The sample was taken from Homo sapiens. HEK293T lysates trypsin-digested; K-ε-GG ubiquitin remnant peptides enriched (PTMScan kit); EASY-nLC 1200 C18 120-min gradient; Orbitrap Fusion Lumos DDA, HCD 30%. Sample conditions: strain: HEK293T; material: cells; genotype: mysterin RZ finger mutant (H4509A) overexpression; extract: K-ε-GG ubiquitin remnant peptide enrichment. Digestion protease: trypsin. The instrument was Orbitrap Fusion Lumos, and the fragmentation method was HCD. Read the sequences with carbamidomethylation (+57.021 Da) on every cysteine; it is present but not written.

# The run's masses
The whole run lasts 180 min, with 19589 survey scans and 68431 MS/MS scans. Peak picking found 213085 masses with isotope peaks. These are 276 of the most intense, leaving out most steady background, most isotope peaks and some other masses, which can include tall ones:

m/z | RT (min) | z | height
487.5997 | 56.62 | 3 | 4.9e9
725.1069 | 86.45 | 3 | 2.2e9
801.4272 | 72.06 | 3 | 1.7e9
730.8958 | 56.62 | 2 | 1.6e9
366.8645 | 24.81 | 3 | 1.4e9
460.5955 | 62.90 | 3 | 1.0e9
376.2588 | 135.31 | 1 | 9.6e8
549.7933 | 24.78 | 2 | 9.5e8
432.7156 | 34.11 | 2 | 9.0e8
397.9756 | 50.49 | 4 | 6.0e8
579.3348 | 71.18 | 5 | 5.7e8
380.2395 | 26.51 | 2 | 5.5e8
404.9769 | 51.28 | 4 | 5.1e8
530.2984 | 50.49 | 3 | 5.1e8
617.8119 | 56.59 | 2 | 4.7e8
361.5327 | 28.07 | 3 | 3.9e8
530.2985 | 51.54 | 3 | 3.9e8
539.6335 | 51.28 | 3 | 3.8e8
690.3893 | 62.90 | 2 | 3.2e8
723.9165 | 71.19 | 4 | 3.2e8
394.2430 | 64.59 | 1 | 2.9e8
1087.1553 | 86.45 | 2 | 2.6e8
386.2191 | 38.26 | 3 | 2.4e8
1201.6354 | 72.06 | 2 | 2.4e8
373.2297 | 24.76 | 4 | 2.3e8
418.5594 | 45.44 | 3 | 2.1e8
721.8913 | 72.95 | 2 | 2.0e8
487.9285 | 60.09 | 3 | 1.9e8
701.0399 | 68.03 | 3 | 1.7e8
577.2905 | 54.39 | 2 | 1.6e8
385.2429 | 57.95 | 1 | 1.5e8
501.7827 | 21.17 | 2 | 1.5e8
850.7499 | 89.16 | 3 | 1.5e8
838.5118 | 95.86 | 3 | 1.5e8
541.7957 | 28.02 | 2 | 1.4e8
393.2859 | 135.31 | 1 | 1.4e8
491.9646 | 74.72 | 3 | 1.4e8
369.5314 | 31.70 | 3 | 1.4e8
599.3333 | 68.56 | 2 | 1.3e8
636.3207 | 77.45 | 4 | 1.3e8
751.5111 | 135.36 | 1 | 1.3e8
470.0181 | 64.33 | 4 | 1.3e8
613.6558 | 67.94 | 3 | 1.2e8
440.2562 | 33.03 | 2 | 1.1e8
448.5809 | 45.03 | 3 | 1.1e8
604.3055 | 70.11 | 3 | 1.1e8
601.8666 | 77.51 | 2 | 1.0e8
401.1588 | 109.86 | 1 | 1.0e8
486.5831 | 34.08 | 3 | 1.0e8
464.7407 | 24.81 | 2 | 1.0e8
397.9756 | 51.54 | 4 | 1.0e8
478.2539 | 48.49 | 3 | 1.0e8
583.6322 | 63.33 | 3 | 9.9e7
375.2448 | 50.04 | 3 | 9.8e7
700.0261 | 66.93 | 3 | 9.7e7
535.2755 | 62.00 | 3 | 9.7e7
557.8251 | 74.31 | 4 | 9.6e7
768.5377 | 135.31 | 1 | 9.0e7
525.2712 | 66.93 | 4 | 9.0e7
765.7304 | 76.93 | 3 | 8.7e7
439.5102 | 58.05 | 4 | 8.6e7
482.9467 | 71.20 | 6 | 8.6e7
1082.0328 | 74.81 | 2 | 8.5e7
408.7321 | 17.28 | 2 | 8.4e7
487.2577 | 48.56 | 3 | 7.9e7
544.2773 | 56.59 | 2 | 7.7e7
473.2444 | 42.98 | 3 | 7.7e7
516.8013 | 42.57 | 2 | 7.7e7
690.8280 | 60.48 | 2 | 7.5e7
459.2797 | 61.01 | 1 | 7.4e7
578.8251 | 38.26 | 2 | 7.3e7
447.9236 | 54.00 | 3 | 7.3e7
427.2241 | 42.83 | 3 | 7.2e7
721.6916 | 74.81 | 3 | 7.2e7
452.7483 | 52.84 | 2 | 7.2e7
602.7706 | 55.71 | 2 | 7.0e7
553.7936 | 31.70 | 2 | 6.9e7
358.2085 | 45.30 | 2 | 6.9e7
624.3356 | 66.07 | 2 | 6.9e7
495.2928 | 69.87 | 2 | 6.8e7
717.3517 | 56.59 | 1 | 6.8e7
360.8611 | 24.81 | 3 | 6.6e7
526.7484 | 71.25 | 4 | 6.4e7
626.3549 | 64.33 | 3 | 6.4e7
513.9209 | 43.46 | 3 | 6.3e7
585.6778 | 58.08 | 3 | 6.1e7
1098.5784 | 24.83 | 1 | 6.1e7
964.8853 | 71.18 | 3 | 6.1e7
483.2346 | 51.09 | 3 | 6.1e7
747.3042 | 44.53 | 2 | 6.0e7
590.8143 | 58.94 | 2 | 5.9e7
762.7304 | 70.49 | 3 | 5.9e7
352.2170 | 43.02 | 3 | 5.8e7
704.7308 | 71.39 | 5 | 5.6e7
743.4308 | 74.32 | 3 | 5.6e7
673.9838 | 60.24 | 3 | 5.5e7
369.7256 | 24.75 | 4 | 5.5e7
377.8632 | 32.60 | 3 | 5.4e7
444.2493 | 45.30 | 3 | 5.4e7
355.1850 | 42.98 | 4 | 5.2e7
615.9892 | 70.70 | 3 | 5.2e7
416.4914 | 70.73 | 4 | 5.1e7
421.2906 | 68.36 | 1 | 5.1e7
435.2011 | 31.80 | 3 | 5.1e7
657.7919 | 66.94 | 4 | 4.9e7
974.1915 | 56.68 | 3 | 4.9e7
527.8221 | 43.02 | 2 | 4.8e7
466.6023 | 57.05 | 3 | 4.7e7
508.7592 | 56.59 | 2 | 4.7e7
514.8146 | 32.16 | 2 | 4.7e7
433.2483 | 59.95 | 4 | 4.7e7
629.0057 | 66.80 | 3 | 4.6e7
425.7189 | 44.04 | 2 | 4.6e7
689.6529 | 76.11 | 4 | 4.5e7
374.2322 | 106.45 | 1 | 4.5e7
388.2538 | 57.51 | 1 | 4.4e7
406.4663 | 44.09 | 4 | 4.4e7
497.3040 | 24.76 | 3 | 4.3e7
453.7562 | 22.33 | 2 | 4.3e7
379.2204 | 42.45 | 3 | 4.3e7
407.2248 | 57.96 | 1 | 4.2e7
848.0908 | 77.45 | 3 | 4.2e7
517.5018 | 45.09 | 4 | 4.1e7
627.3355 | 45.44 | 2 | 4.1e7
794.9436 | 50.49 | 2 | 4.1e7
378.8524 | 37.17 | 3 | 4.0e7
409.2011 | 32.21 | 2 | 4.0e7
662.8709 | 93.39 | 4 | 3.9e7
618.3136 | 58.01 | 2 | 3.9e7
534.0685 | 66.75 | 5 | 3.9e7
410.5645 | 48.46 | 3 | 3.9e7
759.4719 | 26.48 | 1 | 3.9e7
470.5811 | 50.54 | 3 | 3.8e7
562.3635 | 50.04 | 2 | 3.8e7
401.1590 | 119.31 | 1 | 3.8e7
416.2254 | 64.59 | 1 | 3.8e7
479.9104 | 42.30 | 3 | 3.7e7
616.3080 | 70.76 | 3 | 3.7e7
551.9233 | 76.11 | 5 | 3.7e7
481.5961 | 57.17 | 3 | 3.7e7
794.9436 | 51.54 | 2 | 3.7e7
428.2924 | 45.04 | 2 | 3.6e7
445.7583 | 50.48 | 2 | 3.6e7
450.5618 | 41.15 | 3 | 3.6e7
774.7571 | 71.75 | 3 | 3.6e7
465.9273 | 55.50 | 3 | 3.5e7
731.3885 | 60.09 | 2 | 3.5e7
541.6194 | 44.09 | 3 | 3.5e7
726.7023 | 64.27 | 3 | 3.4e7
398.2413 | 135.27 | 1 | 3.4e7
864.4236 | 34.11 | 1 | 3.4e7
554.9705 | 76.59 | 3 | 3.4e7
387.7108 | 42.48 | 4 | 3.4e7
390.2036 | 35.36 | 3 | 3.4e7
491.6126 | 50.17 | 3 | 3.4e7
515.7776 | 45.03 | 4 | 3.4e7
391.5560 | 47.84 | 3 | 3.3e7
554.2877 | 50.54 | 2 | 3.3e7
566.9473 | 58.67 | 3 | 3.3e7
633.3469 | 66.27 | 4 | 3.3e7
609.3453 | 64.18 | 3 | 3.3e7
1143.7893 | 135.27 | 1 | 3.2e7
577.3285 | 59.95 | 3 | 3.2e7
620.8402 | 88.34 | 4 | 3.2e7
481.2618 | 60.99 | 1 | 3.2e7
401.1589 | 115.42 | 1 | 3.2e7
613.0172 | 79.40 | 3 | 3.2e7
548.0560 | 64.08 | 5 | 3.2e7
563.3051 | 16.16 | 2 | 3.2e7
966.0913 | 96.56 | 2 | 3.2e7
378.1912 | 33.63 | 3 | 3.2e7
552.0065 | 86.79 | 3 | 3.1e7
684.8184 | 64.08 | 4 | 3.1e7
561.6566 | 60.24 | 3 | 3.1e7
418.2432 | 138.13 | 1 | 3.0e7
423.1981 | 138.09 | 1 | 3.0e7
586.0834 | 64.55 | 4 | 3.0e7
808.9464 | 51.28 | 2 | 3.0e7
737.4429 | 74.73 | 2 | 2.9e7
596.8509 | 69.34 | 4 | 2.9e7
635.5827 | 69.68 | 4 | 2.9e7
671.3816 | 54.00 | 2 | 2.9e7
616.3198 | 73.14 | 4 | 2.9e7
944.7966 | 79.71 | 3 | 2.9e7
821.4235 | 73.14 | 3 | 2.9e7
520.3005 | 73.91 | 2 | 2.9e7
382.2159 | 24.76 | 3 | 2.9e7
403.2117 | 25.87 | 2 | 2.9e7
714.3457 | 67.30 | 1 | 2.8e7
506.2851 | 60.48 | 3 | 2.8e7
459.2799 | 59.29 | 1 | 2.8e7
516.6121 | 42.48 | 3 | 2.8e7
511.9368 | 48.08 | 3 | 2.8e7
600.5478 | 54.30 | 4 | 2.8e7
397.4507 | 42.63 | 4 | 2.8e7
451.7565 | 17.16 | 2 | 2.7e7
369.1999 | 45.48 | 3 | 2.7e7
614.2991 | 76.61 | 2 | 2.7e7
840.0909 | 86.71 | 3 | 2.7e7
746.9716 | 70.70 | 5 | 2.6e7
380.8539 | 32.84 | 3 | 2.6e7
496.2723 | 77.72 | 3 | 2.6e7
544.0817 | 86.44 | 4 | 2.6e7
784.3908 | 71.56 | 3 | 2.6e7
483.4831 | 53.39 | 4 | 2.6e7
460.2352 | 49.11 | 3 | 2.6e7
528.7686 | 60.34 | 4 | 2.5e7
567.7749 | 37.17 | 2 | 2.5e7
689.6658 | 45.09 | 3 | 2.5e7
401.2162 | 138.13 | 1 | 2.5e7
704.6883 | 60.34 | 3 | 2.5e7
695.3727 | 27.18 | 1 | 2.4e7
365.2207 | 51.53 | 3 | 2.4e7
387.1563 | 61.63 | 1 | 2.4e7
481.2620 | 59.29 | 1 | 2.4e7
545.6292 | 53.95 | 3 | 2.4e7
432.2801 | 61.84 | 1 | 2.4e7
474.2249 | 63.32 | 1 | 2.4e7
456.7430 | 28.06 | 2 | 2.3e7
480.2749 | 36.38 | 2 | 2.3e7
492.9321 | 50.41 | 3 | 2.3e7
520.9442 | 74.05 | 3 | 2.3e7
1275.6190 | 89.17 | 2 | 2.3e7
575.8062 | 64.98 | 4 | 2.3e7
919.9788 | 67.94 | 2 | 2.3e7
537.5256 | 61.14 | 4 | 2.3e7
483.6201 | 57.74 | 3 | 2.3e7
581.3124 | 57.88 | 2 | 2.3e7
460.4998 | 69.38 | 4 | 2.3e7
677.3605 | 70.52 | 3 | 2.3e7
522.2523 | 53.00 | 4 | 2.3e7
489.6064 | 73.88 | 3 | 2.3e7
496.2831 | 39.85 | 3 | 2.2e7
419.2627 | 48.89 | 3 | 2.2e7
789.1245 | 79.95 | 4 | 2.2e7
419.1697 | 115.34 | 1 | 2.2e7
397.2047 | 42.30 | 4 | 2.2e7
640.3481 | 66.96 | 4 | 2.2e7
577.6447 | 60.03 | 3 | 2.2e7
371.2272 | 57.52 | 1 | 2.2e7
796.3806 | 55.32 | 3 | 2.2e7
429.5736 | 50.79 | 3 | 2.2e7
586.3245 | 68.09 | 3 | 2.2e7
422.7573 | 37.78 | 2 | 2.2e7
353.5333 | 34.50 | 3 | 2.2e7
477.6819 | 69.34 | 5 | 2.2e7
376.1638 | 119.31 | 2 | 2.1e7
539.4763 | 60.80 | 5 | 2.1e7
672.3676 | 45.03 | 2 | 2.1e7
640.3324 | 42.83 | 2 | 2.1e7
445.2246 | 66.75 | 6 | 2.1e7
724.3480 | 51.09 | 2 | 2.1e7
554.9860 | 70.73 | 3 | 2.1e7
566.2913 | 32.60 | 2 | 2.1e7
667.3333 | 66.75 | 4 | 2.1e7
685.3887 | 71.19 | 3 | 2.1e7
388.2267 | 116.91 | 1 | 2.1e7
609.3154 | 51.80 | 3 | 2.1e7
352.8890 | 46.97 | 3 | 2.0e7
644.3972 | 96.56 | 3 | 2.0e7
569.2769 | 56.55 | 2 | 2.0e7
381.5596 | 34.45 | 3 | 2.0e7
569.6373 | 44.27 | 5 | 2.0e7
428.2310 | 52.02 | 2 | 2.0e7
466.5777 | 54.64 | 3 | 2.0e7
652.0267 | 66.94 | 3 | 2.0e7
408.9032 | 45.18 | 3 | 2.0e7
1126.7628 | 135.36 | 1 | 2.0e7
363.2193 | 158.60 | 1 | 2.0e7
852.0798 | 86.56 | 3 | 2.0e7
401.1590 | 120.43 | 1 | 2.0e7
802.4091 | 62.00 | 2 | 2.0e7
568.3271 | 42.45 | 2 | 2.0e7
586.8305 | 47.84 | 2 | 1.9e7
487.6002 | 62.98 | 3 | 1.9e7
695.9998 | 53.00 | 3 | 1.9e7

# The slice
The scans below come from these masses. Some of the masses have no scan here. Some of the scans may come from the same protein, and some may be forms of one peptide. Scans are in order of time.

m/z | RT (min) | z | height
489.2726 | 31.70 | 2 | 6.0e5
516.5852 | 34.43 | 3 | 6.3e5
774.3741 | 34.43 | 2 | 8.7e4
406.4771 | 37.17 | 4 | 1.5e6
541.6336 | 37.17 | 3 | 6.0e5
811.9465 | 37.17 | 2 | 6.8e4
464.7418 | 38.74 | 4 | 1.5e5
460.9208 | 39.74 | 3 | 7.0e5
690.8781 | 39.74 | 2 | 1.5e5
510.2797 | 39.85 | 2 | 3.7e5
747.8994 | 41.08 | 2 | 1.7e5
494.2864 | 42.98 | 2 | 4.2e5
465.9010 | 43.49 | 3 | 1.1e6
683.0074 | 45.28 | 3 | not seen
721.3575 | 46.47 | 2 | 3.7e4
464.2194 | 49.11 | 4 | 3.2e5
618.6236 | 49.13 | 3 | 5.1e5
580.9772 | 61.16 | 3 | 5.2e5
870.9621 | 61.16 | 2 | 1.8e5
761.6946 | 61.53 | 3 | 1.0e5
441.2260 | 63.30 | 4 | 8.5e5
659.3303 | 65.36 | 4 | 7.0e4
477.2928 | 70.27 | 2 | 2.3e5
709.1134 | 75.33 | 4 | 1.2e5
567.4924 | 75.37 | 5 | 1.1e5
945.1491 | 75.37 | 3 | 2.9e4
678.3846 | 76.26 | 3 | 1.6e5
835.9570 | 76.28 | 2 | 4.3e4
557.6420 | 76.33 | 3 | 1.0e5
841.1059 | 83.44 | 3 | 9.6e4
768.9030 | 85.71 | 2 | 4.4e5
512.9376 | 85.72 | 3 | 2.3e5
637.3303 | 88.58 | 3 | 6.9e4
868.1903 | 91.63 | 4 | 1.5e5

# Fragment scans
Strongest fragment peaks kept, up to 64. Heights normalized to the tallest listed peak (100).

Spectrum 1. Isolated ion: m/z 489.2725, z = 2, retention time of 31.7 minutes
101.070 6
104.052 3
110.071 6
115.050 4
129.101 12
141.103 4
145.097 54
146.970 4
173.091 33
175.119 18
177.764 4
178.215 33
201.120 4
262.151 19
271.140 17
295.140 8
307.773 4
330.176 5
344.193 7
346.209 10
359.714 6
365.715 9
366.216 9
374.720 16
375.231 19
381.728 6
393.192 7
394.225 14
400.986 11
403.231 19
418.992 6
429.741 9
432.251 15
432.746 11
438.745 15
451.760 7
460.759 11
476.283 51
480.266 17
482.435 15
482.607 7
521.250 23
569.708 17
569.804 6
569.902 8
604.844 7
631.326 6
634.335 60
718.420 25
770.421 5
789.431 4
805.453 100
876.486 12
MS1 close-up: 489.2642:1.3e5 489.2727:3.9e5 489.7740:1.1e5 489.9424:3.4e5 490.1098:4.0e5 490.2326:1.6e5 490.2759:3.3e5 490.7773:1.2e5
Fragment matches: no ion series assigned
Proposed peptide: not identified

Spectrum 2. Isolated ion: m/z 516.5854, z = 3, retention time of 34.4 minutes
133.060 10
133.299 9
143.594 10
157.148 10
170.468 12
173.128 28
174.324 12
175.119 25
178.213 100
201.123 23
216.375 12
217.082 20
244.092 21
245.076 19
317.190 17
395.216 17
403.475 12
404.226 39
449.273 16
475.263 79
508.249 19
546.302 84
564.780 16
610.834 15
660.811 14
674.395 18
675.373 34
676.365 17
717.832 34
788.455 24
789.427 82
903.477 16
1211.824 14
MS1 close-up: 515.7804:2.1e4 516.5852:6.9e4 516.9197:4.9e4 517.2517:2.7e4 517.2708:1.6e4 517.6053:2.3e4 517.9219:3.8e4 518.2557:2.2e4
Fragment matches: 175.12 (y1 +R), 317.19 (y3 +AA), 404.23 (y4 +S), 475.26 (y5 +A), 546.30 (y6 +A), 717.83 (y13++), 201.12 (b2 +LS), 173.13 (a2), 244.09 (int DQ)
Proposed peptide: LSSDQNDK[GG]AASAAR (confidence 0.99)
Protein: Lamin-B2 (LMNB2, Q03252)

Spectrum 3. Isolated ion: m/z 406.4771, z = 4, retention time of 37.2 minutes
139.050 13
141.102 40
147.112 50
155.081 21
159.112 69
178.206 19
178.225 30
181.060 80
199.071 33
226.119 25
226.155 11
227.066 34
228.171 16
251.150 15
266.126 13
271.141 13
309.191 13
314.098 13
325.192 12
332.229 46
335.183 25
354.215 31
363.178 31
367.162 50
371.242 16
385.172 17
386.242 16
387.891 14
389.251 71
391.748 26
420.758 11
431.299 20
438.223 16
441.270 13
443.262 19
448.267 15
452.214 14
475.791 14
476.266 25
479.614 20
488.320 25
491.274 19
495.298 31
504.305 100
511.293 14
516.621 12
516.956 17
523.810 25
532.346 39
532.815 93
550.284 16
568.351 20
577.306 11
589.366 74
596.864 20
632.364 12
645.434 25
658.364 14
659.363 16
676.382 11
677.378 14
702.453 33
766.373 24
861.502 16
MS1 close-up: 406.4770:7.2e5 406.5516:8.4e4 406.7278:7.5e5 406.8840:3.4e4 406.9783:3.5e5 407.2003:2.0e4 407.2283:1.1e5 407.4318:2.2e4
Fragment matches: 147.11 (y1 +K), 389.25 (y2 +K[GG]), 488.32 (y3 +V), 589.37 (y4 +T), 702.45 (y5 +L), 532.82 (y9++), 596.86 (y10++ +K), 371.24 (y2-H2O), 523.81 (y9-H2O++), 227.07 (b2-H2O), 314.10 (b3-H2O), 766.37 (b8-H2O), 226.12 (int PGA), 266.13 (int GAH), 354.22 (int KPGA), 363.18 (int PGAH), 443.26 (int TVK[GG]), 476.27 (int PGAHL), 577.31 (int PGAHLT)
Proposed peptide: EDSVKPGAHLTVK[GG]K (confidence 0.98)
Protein: Heterogeneous nuclear ribonucleoprotein A3 (HNRNPA3, P51991)

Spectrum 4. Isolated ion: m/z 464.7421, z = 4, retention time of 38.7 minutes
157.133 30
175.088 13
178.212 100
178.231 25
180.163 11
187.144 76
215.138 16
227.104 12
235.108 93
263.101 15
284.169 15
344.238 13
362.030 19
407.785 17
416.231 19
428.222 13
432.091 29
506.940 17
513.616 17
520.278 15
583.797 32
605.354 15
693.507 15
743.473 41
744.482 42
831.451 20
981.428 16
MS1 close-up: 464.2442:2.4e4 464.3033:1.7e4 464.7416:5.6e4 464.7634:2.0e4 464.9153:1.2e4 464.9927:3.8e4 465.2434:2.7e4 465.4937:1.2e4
Fragment matches: 284.17 (y2 +HK), 605.35 (y5 +HAI), 831.45 (y7 +PE), 416.23 (y7++), 263.10 (b2 +DF), 235.11 (a2)
Proposed peptide: DFTK[GG]QKYPEHAIHK (confidence 0.45) / DFTKQK[GG]YPEHAIHK (confidence 0.45)
The fragments leave the site open.
Protein: DNA replication licensing factor MCM5 (MCM5, P33992)

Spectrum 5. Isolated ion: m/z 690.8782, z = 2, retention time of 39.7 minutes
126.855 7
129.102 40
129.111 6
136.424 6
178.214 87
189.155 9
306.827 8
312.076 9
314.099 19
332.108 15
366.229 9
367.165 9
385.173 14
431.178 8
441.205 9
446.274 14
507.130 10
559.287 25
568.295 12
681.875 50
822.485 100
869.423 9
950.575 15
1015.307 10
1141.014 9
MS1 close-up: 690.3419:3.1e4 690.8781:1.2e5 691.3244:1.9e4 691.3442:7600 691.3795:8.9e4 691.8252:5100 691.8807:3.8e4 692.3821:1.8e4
Fragment matches: 822.49 (y8), 950.58 (y9 +K), 332.11 (b3 +EDS), 431.18 (b4 +V), 568.30 (b11++), 129.10 (y1-H2O), 314.10 (b3-H2O), 559.29 (b11-H2O++), 681.88 (p-H2O++)
Proposed peptide: EDSVKPGAHLTVK (confidence 0.90)
Protein: Heterogeneous nuclear ribonucleoprotein A3 (HNRNPA3, P51991)

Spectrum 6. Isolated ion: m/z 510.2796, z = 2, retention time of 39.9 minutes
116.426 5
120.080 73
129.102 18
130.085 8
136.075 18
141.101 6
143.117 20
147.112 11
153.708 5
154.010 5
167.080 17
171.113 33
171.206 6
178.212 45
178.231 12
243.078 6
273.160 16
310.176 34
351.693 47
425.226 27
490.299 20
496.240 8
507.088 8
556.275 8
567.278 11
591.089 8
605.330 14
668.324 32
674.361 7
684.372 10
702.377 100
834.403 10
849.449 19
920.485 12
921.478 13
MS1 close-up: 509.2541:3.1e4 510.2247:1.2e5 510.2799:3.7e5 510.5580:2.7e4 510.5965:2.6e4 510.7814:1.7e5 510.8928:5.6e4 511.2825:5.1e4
Fragment matches: 147.11 (y1 +K), 490.30 (y3 +TK[GG]), 605.33 (y4 +D), 702.38 (y5 +P), 351.69 (y5++), 849.45 (y6 +F), 425.23 (y6++), 920.49 (y7 +A), 171.11 (b2 +VA), 129.10 (y1-H2O), 130.09 (y1-NH3), 684.37 (y5-H2O), 143.12 (a2), 556.28 (int PDTK[GG]), 120.08 (imm(F))
Proposed peptide: VAFPDTK[GG]K (confidence 0.99)
Protein: Alpha/beta hydrolase domain-containing protein 17B (ABHD17B, Q5VST6) (or a close relative)

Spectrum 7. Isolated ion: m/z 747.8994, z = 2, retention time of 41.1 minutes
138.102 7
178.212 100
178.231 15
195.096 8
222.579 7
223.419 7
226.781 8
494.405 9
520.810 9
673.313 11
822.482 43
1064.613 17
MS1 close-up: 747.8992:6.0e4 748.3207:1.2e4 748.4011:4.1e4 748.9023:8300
Fragment matches: 822.48 (y8), 1064.61 (y9 +K[GG]), 673.31 (b5)
Proposed peptide: EDSVK[GG]PGAHLTVK (confidence 0.60)
Protein: Heterogeneous nuclear ribonucleoprotein A3 (HNRNPA3, P51991), if the peptide is right

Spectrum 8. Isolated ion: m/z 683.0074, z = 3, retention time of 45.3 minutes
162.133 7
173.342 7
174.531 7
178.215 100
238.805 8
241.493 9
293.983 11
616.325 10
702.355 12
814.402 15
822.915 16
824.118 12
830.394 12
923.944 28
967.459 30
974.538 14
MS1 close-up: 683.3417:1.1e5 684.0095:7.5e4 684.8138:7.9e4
Fragment matches: 974.54 (y9), 822.92 (y14++), 923.94 (y16++ +SD), 967.46 (y17++ +S), 814.40 (y14-NH3++)
Proposed peptide: LSSDQNDK[GG]AASAAREELK (confidence 0.55)
Protein: Lamin-B2 (LMNB2, Q03252), if the peptide is right

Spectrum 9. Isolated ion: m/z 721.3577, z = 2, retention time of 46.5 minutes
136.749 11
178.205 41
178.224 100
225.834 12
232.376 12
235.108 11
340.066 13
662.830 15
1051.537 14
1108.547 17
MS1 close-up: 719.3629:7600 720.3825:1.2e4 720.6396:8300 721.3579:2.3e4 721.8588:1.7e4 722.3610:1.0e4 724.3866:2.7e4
Fragment matches: 1051.54 (y8), 1108.55 (y9 +G), 235.11 (b2 +SF)
Proposed peptide: SFVGK[GG]QFSANDK (confidence 0.80) / SFVGKQFSANDK[GG] (confidence 0.10)
The fragments leave the site open.
Protein: Phosphoglucomutase-1 (PGM1, P36871)

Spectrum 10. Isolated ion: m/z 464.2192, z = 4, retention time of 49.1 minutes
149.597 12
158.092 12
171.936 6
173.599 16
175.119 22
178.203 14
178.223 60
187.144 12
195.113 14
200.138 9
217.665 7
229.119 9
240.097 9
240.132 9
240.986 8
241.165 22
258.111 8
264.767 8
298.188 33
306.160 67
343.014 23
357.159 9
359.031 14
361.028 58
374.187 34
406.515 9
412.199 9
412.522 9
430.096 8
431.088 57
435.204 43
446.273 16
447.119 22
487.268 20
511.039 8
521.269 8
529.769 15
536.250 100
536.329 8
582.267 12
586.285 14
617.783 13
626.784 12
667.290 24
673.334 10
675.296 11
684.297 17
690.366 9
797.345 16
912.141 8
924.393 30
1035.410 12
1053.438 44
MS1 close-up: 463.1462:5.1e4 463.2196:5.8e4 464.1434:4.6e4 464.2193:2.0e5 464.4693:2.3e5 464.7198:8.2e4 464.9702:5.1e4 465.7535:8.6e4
Fragment matches: 175.12 (y1 +R), 306.16 (y2 +M), 435.20 (y3 +E), 536.25 (y4 +T), 667.29 (y5 +M), 924.39 (y7 +QE), 1053.44 (y8 +E), 626.78 (y10++ +AK), 684.30 (y11++ +D), 374.19 (b2 +K[GG]M), 487.27 (b3 +L), 673.33 (b5 +DA), 529.77 (b8++ +KEQ), 158.09 (y1-NH3), 582.27 (y9-H2O++), 617.78 (y10-H2O++), 675.30 (y11-H2O++), 357.16 (b2-NH3), 200.14 (int AK), 229.12 (int LD)
Proposed peptide: K[GG]MLDAKEQEMTEMR (confidence 0.99)
Protein: Lamin-B2 (LMNB2, Q03252)

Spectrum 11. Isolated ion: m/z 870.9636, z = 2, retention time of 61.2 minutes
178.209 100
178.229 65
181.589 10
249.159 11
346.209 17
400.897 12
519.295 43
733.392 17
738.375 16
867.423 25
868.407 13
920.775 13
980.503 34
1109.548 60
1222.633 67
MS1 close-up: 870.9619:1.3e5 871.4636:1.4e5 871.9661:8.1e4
Fragment matches: 346.21 (y3 +QAK), 738.38 (y6 +QTY), 867.42 (y7 +E), 980.50 (y8 +L), 1109.55 (y9 +E), 1222.63 (y10 +L), 519.30 (b3 +LYK[GG]), 249.16 (a2)
Proposed peptide: LYK[GG]LELEQTYQAK (confidence 0.99)
Protein: Lamin-B2 (LMNB2, Q03252)

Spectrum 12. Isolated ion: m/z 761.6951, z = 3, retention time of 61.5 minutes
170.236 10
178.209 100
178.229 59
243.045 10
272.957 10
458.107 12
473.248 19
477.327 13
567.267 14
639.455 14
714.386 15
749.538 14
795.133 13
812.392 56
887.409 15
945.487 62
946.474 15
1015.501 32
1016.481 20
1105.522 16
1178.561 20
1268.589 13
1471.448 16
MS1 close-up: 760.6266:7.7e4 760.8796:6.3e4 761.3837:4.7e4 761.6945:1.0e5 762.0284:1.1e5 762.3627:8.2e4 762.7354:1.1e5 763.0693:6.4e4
Fragment matches: 945.49 (y7), 473.25 (y7++), 1105.52 (y8 +C), 1268.59 (y9 +Y), 1015.50 (b8), 1178.56 (b9 +Y)
Proposed peptide: FVFHQEQVYCPDCAKK[GG]L (confidence 0.30) / FVFHQEQVYCPDCAK[GG]KL (confidence 0.30)
The fragments leave the site open.
Protein: Isoform 1 of Four and a half LIM domains protein 1 (FHL1, Q13642-1) (or a close relative), if the peptide is right

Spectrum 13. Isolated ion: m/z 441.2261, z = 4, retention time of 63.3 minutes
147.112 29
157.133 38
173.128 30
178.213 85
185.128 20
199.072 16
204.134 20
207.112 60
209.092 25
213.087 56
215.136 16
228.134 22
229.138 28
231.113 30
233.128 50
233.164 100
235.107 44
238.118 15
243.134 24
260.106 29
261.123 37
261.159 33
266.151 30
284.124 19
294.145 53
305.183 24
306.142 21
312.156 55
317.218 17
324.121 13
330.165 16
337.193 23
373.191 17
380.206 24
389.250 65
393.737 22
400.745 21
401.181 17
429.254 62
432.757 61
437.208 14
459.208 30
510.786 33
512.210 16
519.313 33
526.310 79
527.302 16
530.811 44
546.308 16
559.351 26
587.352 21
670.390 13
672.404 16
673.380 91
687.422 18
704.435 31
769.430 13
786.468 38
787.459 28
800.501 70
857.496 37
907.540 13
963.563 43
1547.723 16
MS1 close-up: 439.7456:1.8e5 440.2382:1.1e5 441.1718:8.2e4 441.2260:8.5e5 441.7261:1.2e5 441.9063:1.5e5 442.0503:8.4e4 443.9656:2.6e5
Fragment matches: 147.11 (y1 +K), 389.25 (y2 +K[GG]), 526.31 (y3 +H), 673.38 (y4 +F), 337.19 (y4++), 786.47 (y5 +L), 393.74 (y5++), 857.50 (y6 +A), 429.25 (y6++), 510.79 (y7++ +Y), 546.31 (y8++ +A), 330.17 (b3 +ESL), 459.21 (b4 +E), 769.43 (y5-NH3), 199.07 (b2-H2O), 312.16 (b3-H2O), 284.12 (int PDA), 306.14 (int AYA)
Proposed peptide: ESLEPDAYALFHK[GG]K (confidence 0.95)
Protein: E3 ubiquitin-protein ligase RNF31 (RNF31, Q96EP0)

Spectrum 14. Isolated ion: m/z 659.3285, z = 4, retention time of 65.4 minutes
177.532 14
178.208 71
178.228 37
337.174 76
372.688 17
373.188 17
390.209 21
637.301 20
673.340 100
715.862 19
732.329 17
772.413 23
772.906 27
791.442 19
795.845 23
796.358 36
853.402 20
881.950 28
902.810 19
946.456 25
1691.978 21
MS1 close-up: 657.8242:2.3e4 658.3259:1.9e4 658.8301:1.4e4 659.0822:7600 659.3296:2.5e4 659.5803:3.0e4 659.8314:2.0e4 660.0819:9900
Fragment matches: 390.21 (y3 +NTR), 673.34 (y5 +PW), 337.17 (y5++), 372.69 (y6++ +A), 715.86 (b12++)
Proposed peptide: MHVK[GG]SEASLHPVLMSEAPWNTR (confidence 0.60)
Protein: Actin-like protein 6A (ACTL6A, O96019), if the peptide is right

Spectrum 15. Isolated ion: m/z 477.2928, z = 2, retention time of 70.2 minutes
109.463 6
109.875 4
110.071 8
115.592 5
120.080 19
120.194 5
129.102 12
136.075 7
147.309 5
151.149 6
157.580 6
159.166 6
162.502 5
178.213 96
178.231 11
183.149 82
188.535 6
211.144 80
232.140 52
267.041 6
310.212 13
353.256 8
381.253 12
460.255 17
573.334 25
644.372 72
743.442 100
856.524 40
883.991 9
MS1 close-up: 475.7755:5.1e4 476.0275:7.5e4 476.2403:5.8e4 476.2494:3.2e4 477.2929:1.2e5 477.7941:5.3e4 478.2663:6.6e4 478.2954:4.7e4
Fragment matches: 232.14 (y2 +GR), 460.26 (y4 +LD), 573.33 (y5 +L), 644.37 (y6 +A), 743.44 (y7 +V), 856.52 (y8 +L), 211.14 (b2 +PL), 310.21 (b3 +V), 381.25 (b4 +A), 183.15 (a2), 353.26 (a4)
Proposed peptide: PLVALLDGR (confidence 0.90)
Protein: C-terminal-binding protein 1 (CTBP1, Q13363) (or a close relative)

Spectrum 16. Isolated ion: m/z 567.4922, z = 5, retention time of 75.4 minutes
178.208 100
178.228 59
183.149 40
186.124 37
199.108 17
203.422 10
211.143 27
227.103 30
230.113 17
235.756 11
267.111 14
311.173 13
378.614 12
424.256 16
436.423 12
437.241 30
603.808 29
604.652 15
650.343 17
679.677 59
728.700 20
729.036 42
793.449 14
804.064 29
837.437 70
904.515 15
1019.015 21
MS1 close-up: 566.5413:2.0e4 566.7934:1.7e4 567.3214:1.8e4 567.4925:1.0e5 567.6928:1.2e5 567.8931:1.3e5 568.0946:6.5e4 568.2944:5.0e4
Fragment matches: 793.45 (y5), 837.44 (y12++), 1019.02 (y15++ +PEH), 679.68 (y15+++), 728.70 (y16+++ +F), 804.06 (y18+++ +PE), 311.17 (b3 +NVP), 424.26 (b4 +L), 650.34 (b6 +PE), 186.12 (a2), 437.24 (int PLPE), 729.04 (y16+++ M+1)
Proposed peptide: NVPLPEFPEHPFQEEHLK[GG]QLYK (confidence 0.85)
Protein: Insulin-degrading enzyme (IDE, P14735)

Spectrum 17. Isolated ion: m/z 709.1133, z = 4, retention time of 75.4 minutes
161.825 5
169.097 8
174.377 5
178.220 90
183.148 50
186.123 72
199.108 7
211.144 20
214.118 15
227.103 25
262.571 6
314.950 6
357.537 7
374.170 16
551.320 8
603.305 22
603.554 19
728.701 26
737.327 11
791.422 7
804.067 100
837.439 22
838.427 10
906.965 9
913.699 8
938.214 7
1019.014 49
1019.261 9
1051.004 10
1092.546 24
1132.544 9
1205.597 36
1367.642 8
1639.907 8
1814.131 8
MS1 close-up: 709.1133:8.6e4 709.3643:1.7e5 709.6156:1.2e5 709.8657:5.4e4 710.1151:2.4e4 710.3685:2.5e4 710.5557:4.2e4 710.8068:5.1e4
Same neutral mass as scan 16, at another charge and at about the same time. The peaks in common include that scan's y12++, y15++, y16+++ and y18+++.
Fragment matches: 551.32 (y4), 837.44 (y12++), 1019.01 (y15++ +PEH), 1092.55 (y16++ +F), 728.70 (y16+++), 1205.60 (y18++ +PE), 804.07 (y18+++), 214.12 (b2 +NV), 186.12 (a2), 183.15 (int PL-CO), 199.11 (int PE-CO), 211.14 (int PL), 227.10 (int PE), 374.17 (int PEF), 737.33 (int PEFPEH)
Proposed peptide: NVPLPEFPEHPFQEEHLK[GG]QLYK (confidence 0.85) / NVPLPEFPEHPFQEEHLKQLYK[GG] (confidence 0.05)
The fragments leave the site open.
Protein: Insulin-degrading enzyme (IDE, P14735)

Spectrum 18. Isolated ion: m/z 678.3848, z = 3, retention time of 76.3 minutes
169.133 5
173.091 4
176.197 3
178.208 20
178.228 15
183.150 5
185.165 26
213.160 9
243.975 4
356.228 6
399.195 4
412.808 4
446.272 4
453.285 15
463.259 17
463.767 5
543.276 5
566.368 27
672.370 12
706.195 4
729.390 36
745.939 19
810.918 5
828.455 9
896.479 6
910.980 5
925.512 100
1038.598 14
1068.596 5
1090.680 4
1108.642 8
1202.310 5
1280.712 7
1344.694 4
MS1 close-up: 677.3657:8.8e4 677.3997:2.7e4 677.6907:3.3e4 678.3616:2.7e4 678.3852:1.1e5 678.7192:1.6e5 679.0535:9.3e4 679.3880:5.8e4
Fragment matches: 446.27 (y4), 672.37 (y6 +PE), 729.39 (y7 +G), 828.46 (y8 +V), 925.51 (y9 +P), 463.26 (y9++), 1038.60 (y10 +I), 745.94 (y13++ +PIK[GG]), 213.16 (b2 +VL), 543.28 (b6), 1108.64 (b10), 185.17 (a2), 356.23 (int IK[GG]), 453.29 (int PIK[GG]), 566.37 (int PIK[GG]I)
Proposed peptide: VLDSGAPIK[GG]IPVGPETLGR (confidence 0.99)
Protein: ATP synthase F(1) complex subunit beta, mitochondrial (ATP5F1B, P06576)

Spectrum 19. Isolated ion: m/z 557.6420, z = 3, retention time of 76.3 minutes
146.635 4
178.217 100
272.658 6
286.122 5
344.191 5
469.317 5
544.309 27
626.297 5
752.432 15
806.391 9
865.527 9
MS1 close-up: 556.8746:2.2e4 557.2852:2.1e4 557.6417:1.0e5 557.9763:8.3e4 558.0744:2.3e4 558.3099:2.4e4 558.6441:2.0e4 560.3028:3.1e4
Fragment matches: 544.31 (y5), 272.66 (y5++), 806.39 (y7 +FD), 469.32 (b3 +LK[GG]I), 752.43 (b6 +PEG), 865.53 (b7 +L)
Proposed peptide: LK[GG]IPEGLFDPSNVK (confidence 0.90)
Protein: Actin-like protein 6A (ACTL6A, O96019)

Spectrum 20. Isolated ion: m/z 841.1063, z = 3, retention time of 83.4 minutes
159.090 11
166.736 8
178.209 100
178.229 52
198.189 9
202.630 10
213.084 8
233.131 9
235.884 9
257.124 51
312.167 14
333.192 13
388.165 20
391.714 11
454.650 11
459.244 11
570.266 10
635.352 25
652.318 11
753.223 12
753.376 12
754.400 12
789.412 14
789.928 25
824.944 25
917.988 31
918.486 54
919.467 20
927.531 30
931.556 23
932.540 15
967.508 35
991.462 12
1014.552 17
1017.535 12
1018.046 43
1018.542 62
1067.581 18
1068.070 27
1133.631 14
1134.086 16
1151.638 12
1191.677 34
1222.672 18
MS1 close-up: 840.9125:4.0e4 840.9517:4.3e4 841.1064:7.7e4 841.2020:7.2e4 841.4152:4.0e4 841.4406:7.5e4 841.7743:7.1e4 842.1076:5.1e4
Fragment matches: 333.19 (y2 +WK), 927.53 (y8), 1014.55 (y9 +S), 1151.64 (y10 +H), 1222.67 (y11 +A), 789.41 (y16++), 824.94 (y17++ +A), 917.99 (y18++ +W), 967.51 (y19++ +V), 1018.05 (y20++ +T), 1067.58 (y21++ +V), 257.12 (b3 +AGQ), 388.17 (b4 +M), 1133.63 (y10-H2O), 570.27 (b6-H2O), 159.09 (imm(W)), 918.49 (y18++ M+1), 1018.54 (y20++ M+1)
Proposed peptide: AGQMVTVWAAGAGVAHSPPSTLVWK (confidence 0.99)
Protein: Lamin-B2 (LMNB2, Q03252)

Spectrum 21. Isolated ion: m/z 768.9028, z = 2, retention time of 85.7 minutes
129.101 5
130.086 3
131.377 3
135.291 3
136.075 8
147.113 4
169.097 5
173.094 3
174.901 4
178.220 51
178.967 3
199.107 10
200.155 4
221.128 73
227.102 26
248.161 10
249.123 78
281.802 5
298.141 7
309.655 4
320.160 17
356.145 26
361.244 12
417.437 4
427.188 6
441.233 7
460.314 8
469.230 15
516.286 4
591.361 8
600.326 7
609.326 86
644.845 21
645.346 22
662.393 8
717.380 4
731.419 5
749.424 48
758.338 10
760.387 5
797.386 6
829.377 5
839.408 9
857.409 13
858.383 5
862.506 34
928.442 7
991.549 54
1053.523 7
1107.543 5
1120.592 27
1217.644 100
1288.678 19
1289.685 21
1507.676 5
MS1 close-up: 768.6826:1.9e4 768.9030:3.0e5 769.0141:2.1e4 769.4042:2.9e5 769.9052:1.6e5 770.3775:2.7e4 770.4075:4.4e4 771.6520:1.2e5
Fragment matches: 147.11 (y1 +K), 248.16 (y2 +T), 361.24 (y3 +L), 460.31 (y4 +V), 662.39 (y6 +AM), 749.42 (y7 +S), 862.51 (y8 +I), 991.55 (y9 +E), 1120.59 (y10 +E), 1217.64 (y11 +P), 609.33 (y11++), 1288.68 (y12 +A), 644.85 (y12++), 249.12 (b2 +TF), 320.16 (b3 +A), 129.10 (y1-H2O), 130.09 (y1-NH3), 731.42 (y7-H2O), 600.33 (y11-H2O++), 857.41 (b8-H2O), 928.44 (b9-H2O), 221.13 (a2), 760.39 (p-NH3++), 169.10 (int AP), 199.11 (int PE-CO), 227.10 (int PE), 298.14 (int APE), 356.15 (int PEE), 469.23 (int PEEI), 645.35 (y12++ M+1), 1289.69 (y12 M+1)
Proposed peptide: TFAPEEISAMVLTK (confidence 0.99)
Protein: Endoplasmic reticulum chaperone BiP (HSPA5, P11021)

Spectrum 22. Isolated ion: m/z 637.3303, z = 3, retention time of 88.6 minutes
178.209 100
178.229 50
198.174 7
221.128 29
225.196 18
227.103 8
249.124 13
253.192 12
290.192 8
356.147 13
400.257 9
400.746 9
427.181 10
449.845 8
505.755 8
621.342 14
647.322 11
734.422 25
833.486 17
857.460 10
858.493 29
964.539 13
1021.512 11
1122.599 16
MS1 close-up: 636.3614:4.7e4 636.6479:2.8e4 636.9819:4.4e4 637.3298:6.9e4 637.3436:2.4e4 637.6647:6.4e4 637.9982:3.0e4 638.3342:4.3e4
Relative to scan 21, the neutral mass is about 373.18 Da heavier. Shared peaks include scan 21's b2. Moved by the same mass: scan 21's y2 to 621.34 (y4 here), y3 to 734.42 (y5 here), y4 to 833.49 (y6 here), y7 to 1122.60 (y9 here).
Fragment matches: 621.34 (y4), 734.42 (y5 +L), 833.49 (y6 +V), 964.54 (y7 +M), 1122.60 (y9 +SA), 249.12 (b2 +TF), 221.13 (a2), 356.15 (int PEE), 427.18 (int APEE)
Proposed peptide: TFAPEEISAMVLTK[GG]MK (confidence 0.85)
Protein: Endoplasmic reticulum chaperone BiP (HSPA5, P11021)

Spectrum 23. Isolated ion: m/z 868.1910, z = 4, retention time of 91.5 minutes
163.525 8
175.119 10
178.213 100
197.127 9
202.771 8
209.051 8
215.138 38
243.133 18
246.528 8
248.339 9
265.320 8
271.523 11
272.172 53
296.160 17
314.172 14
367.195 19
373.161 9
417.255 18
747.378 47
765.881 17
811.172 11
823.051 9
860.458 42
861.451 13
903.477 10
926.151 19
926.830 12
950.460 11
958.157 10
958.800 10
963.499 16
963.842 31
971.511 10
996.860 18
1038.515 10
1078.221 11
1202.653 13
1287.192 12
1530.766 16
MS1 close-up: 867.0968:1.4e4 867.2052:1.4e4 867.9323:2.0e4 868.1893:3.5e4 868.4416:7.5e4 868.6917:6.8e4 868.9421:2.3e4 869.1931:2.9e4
Fragment matches: no ion series assigned
Proposed peptide: none found

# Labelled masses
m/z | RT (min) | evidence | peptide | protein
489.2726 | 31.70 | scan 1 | unknown | -
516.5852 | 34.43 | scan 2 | LSSDQNDK[GG]AASAAR | LMNB2
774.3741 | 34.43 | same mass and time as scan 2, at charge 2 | LSSDQNDK[GG]AASAAR | LMNB2
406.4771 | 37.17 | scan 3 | EDSVKPGAHLTVK[GG]K | HNRNPA3
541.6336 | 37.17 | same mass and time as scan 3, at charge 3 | EDSVKPGAHLTVK[GG]K | HNRNPA3
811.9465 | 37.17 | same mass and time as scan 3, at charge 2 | EDSVKPGAHLTVK[GG]K | HNRNPA3
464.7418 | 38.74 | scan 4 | DFTK[GG]QKYPEHAIHK (site uncertain) | MCM5
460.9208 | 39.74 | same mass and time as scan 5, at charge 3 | EDSVKPGAHLTVK | HNRNPA3
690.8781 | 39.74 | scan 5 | EDSVKPGAHLTVK | HNRNPA3
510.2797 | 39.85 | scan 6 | VAFPDTK[GG]K | ABHD17B (or a close relative)
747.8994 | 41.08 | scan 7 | EDSVK[GG]PGAHLTVK (uncertain) | HNRNPA3, if the peptide is right
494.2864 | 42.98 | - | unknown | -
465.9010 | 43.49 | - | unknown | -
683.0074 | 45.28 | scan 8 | LSSDQNDK[GG]AASAAREELK (uncertain) | LMNB2, if the peptide is right
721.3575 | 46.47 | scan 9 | SFVGK[GG]QFSANDK (site uncertain) | PGM1
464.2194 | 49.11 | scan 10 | K[GG]MLDAKEQEMTEMR | LMNB2
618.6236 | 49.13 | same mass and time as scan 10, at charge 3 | K[GG]MLDAKEQEMTEMR | LMNB2
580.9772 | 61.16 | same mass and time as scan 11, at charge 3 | LYK[GG]LELEQTYQAK | LMNB2
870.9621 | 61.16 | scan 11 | LYK[GG]LELEQTYQAK | LMNB2
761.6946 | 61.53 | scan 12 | FVFHQEQVYCPDCAKK[GG]L (only a guess) | FHL1 (or a close relative), if the peptide is right
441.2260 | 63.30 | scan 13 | ESLEPDAYALFHK[GG]K | RNF31
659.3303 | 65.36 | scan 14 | MHVK[GG]SEASLHPVLMSEAPWNTR (uncertain) | ACTL6A, if the peptide is right
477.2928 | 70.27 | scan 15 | PLVALLDGR | CTBP1 (or a close relative)
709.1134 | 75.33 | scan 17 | NVPLPEFPEHPFQEEHLK[GG]QLYK (site uncertain) | IDE
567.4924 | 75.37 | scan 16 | NVPLPEFPEHPFQEEHLK[GG]QLYK | IDE
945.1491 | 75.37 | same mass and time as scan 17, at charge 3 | NVPLPEFPEHPFQEEHLK[GG]QLYK (site uncertain) | IDE
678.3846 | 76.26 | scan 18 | VLDSGAPIK[GG]IPVGPETLGR | ATP5F1B
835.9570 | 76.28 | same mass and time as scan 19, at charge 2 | LK[GG]IPEGLFDPSNVK | ACTL6A
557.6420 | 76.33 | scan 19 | LK[GG]IPEGLFDPSNVK | ACTL6A
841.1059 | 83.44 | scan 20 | AGQMVTVWAAGAGVAHSPPSTLVWK | LMNB2
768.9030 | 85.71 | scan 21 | TFAPEEISAMVLTK | HSPA5
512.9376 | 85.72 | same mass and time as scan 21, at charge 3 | TFAPEEISAMVLTK | HSPA5
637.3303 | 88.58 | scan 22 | TFAPEEISAMVLTK[GG]MK | HSPA5
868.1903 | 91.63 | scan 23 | unknown | -

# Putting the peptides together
- Scans 2, 10, 11 and 20: 4 peptides of Lamin-B2 (LMNB2, Q03252). These scans cover residues 273-285, 291-304, 351-364 and 525-549 of its 620 residues. Scan 8 may belong here too.
- Scans 3 and 5: 2 peptides of Heterogeneous nuclear ribonucleoprotein A3 (HNRNPA3, P51991). These scans cover residues 114-127 of its 378 residues. Scan 7 may belong here too.
- Scans 21 and 22: 2 peptides of Endoplasmic reticulum chaperone BiP (HSPA5, P11021). These scans cover residues 139-154 of its 654 residues.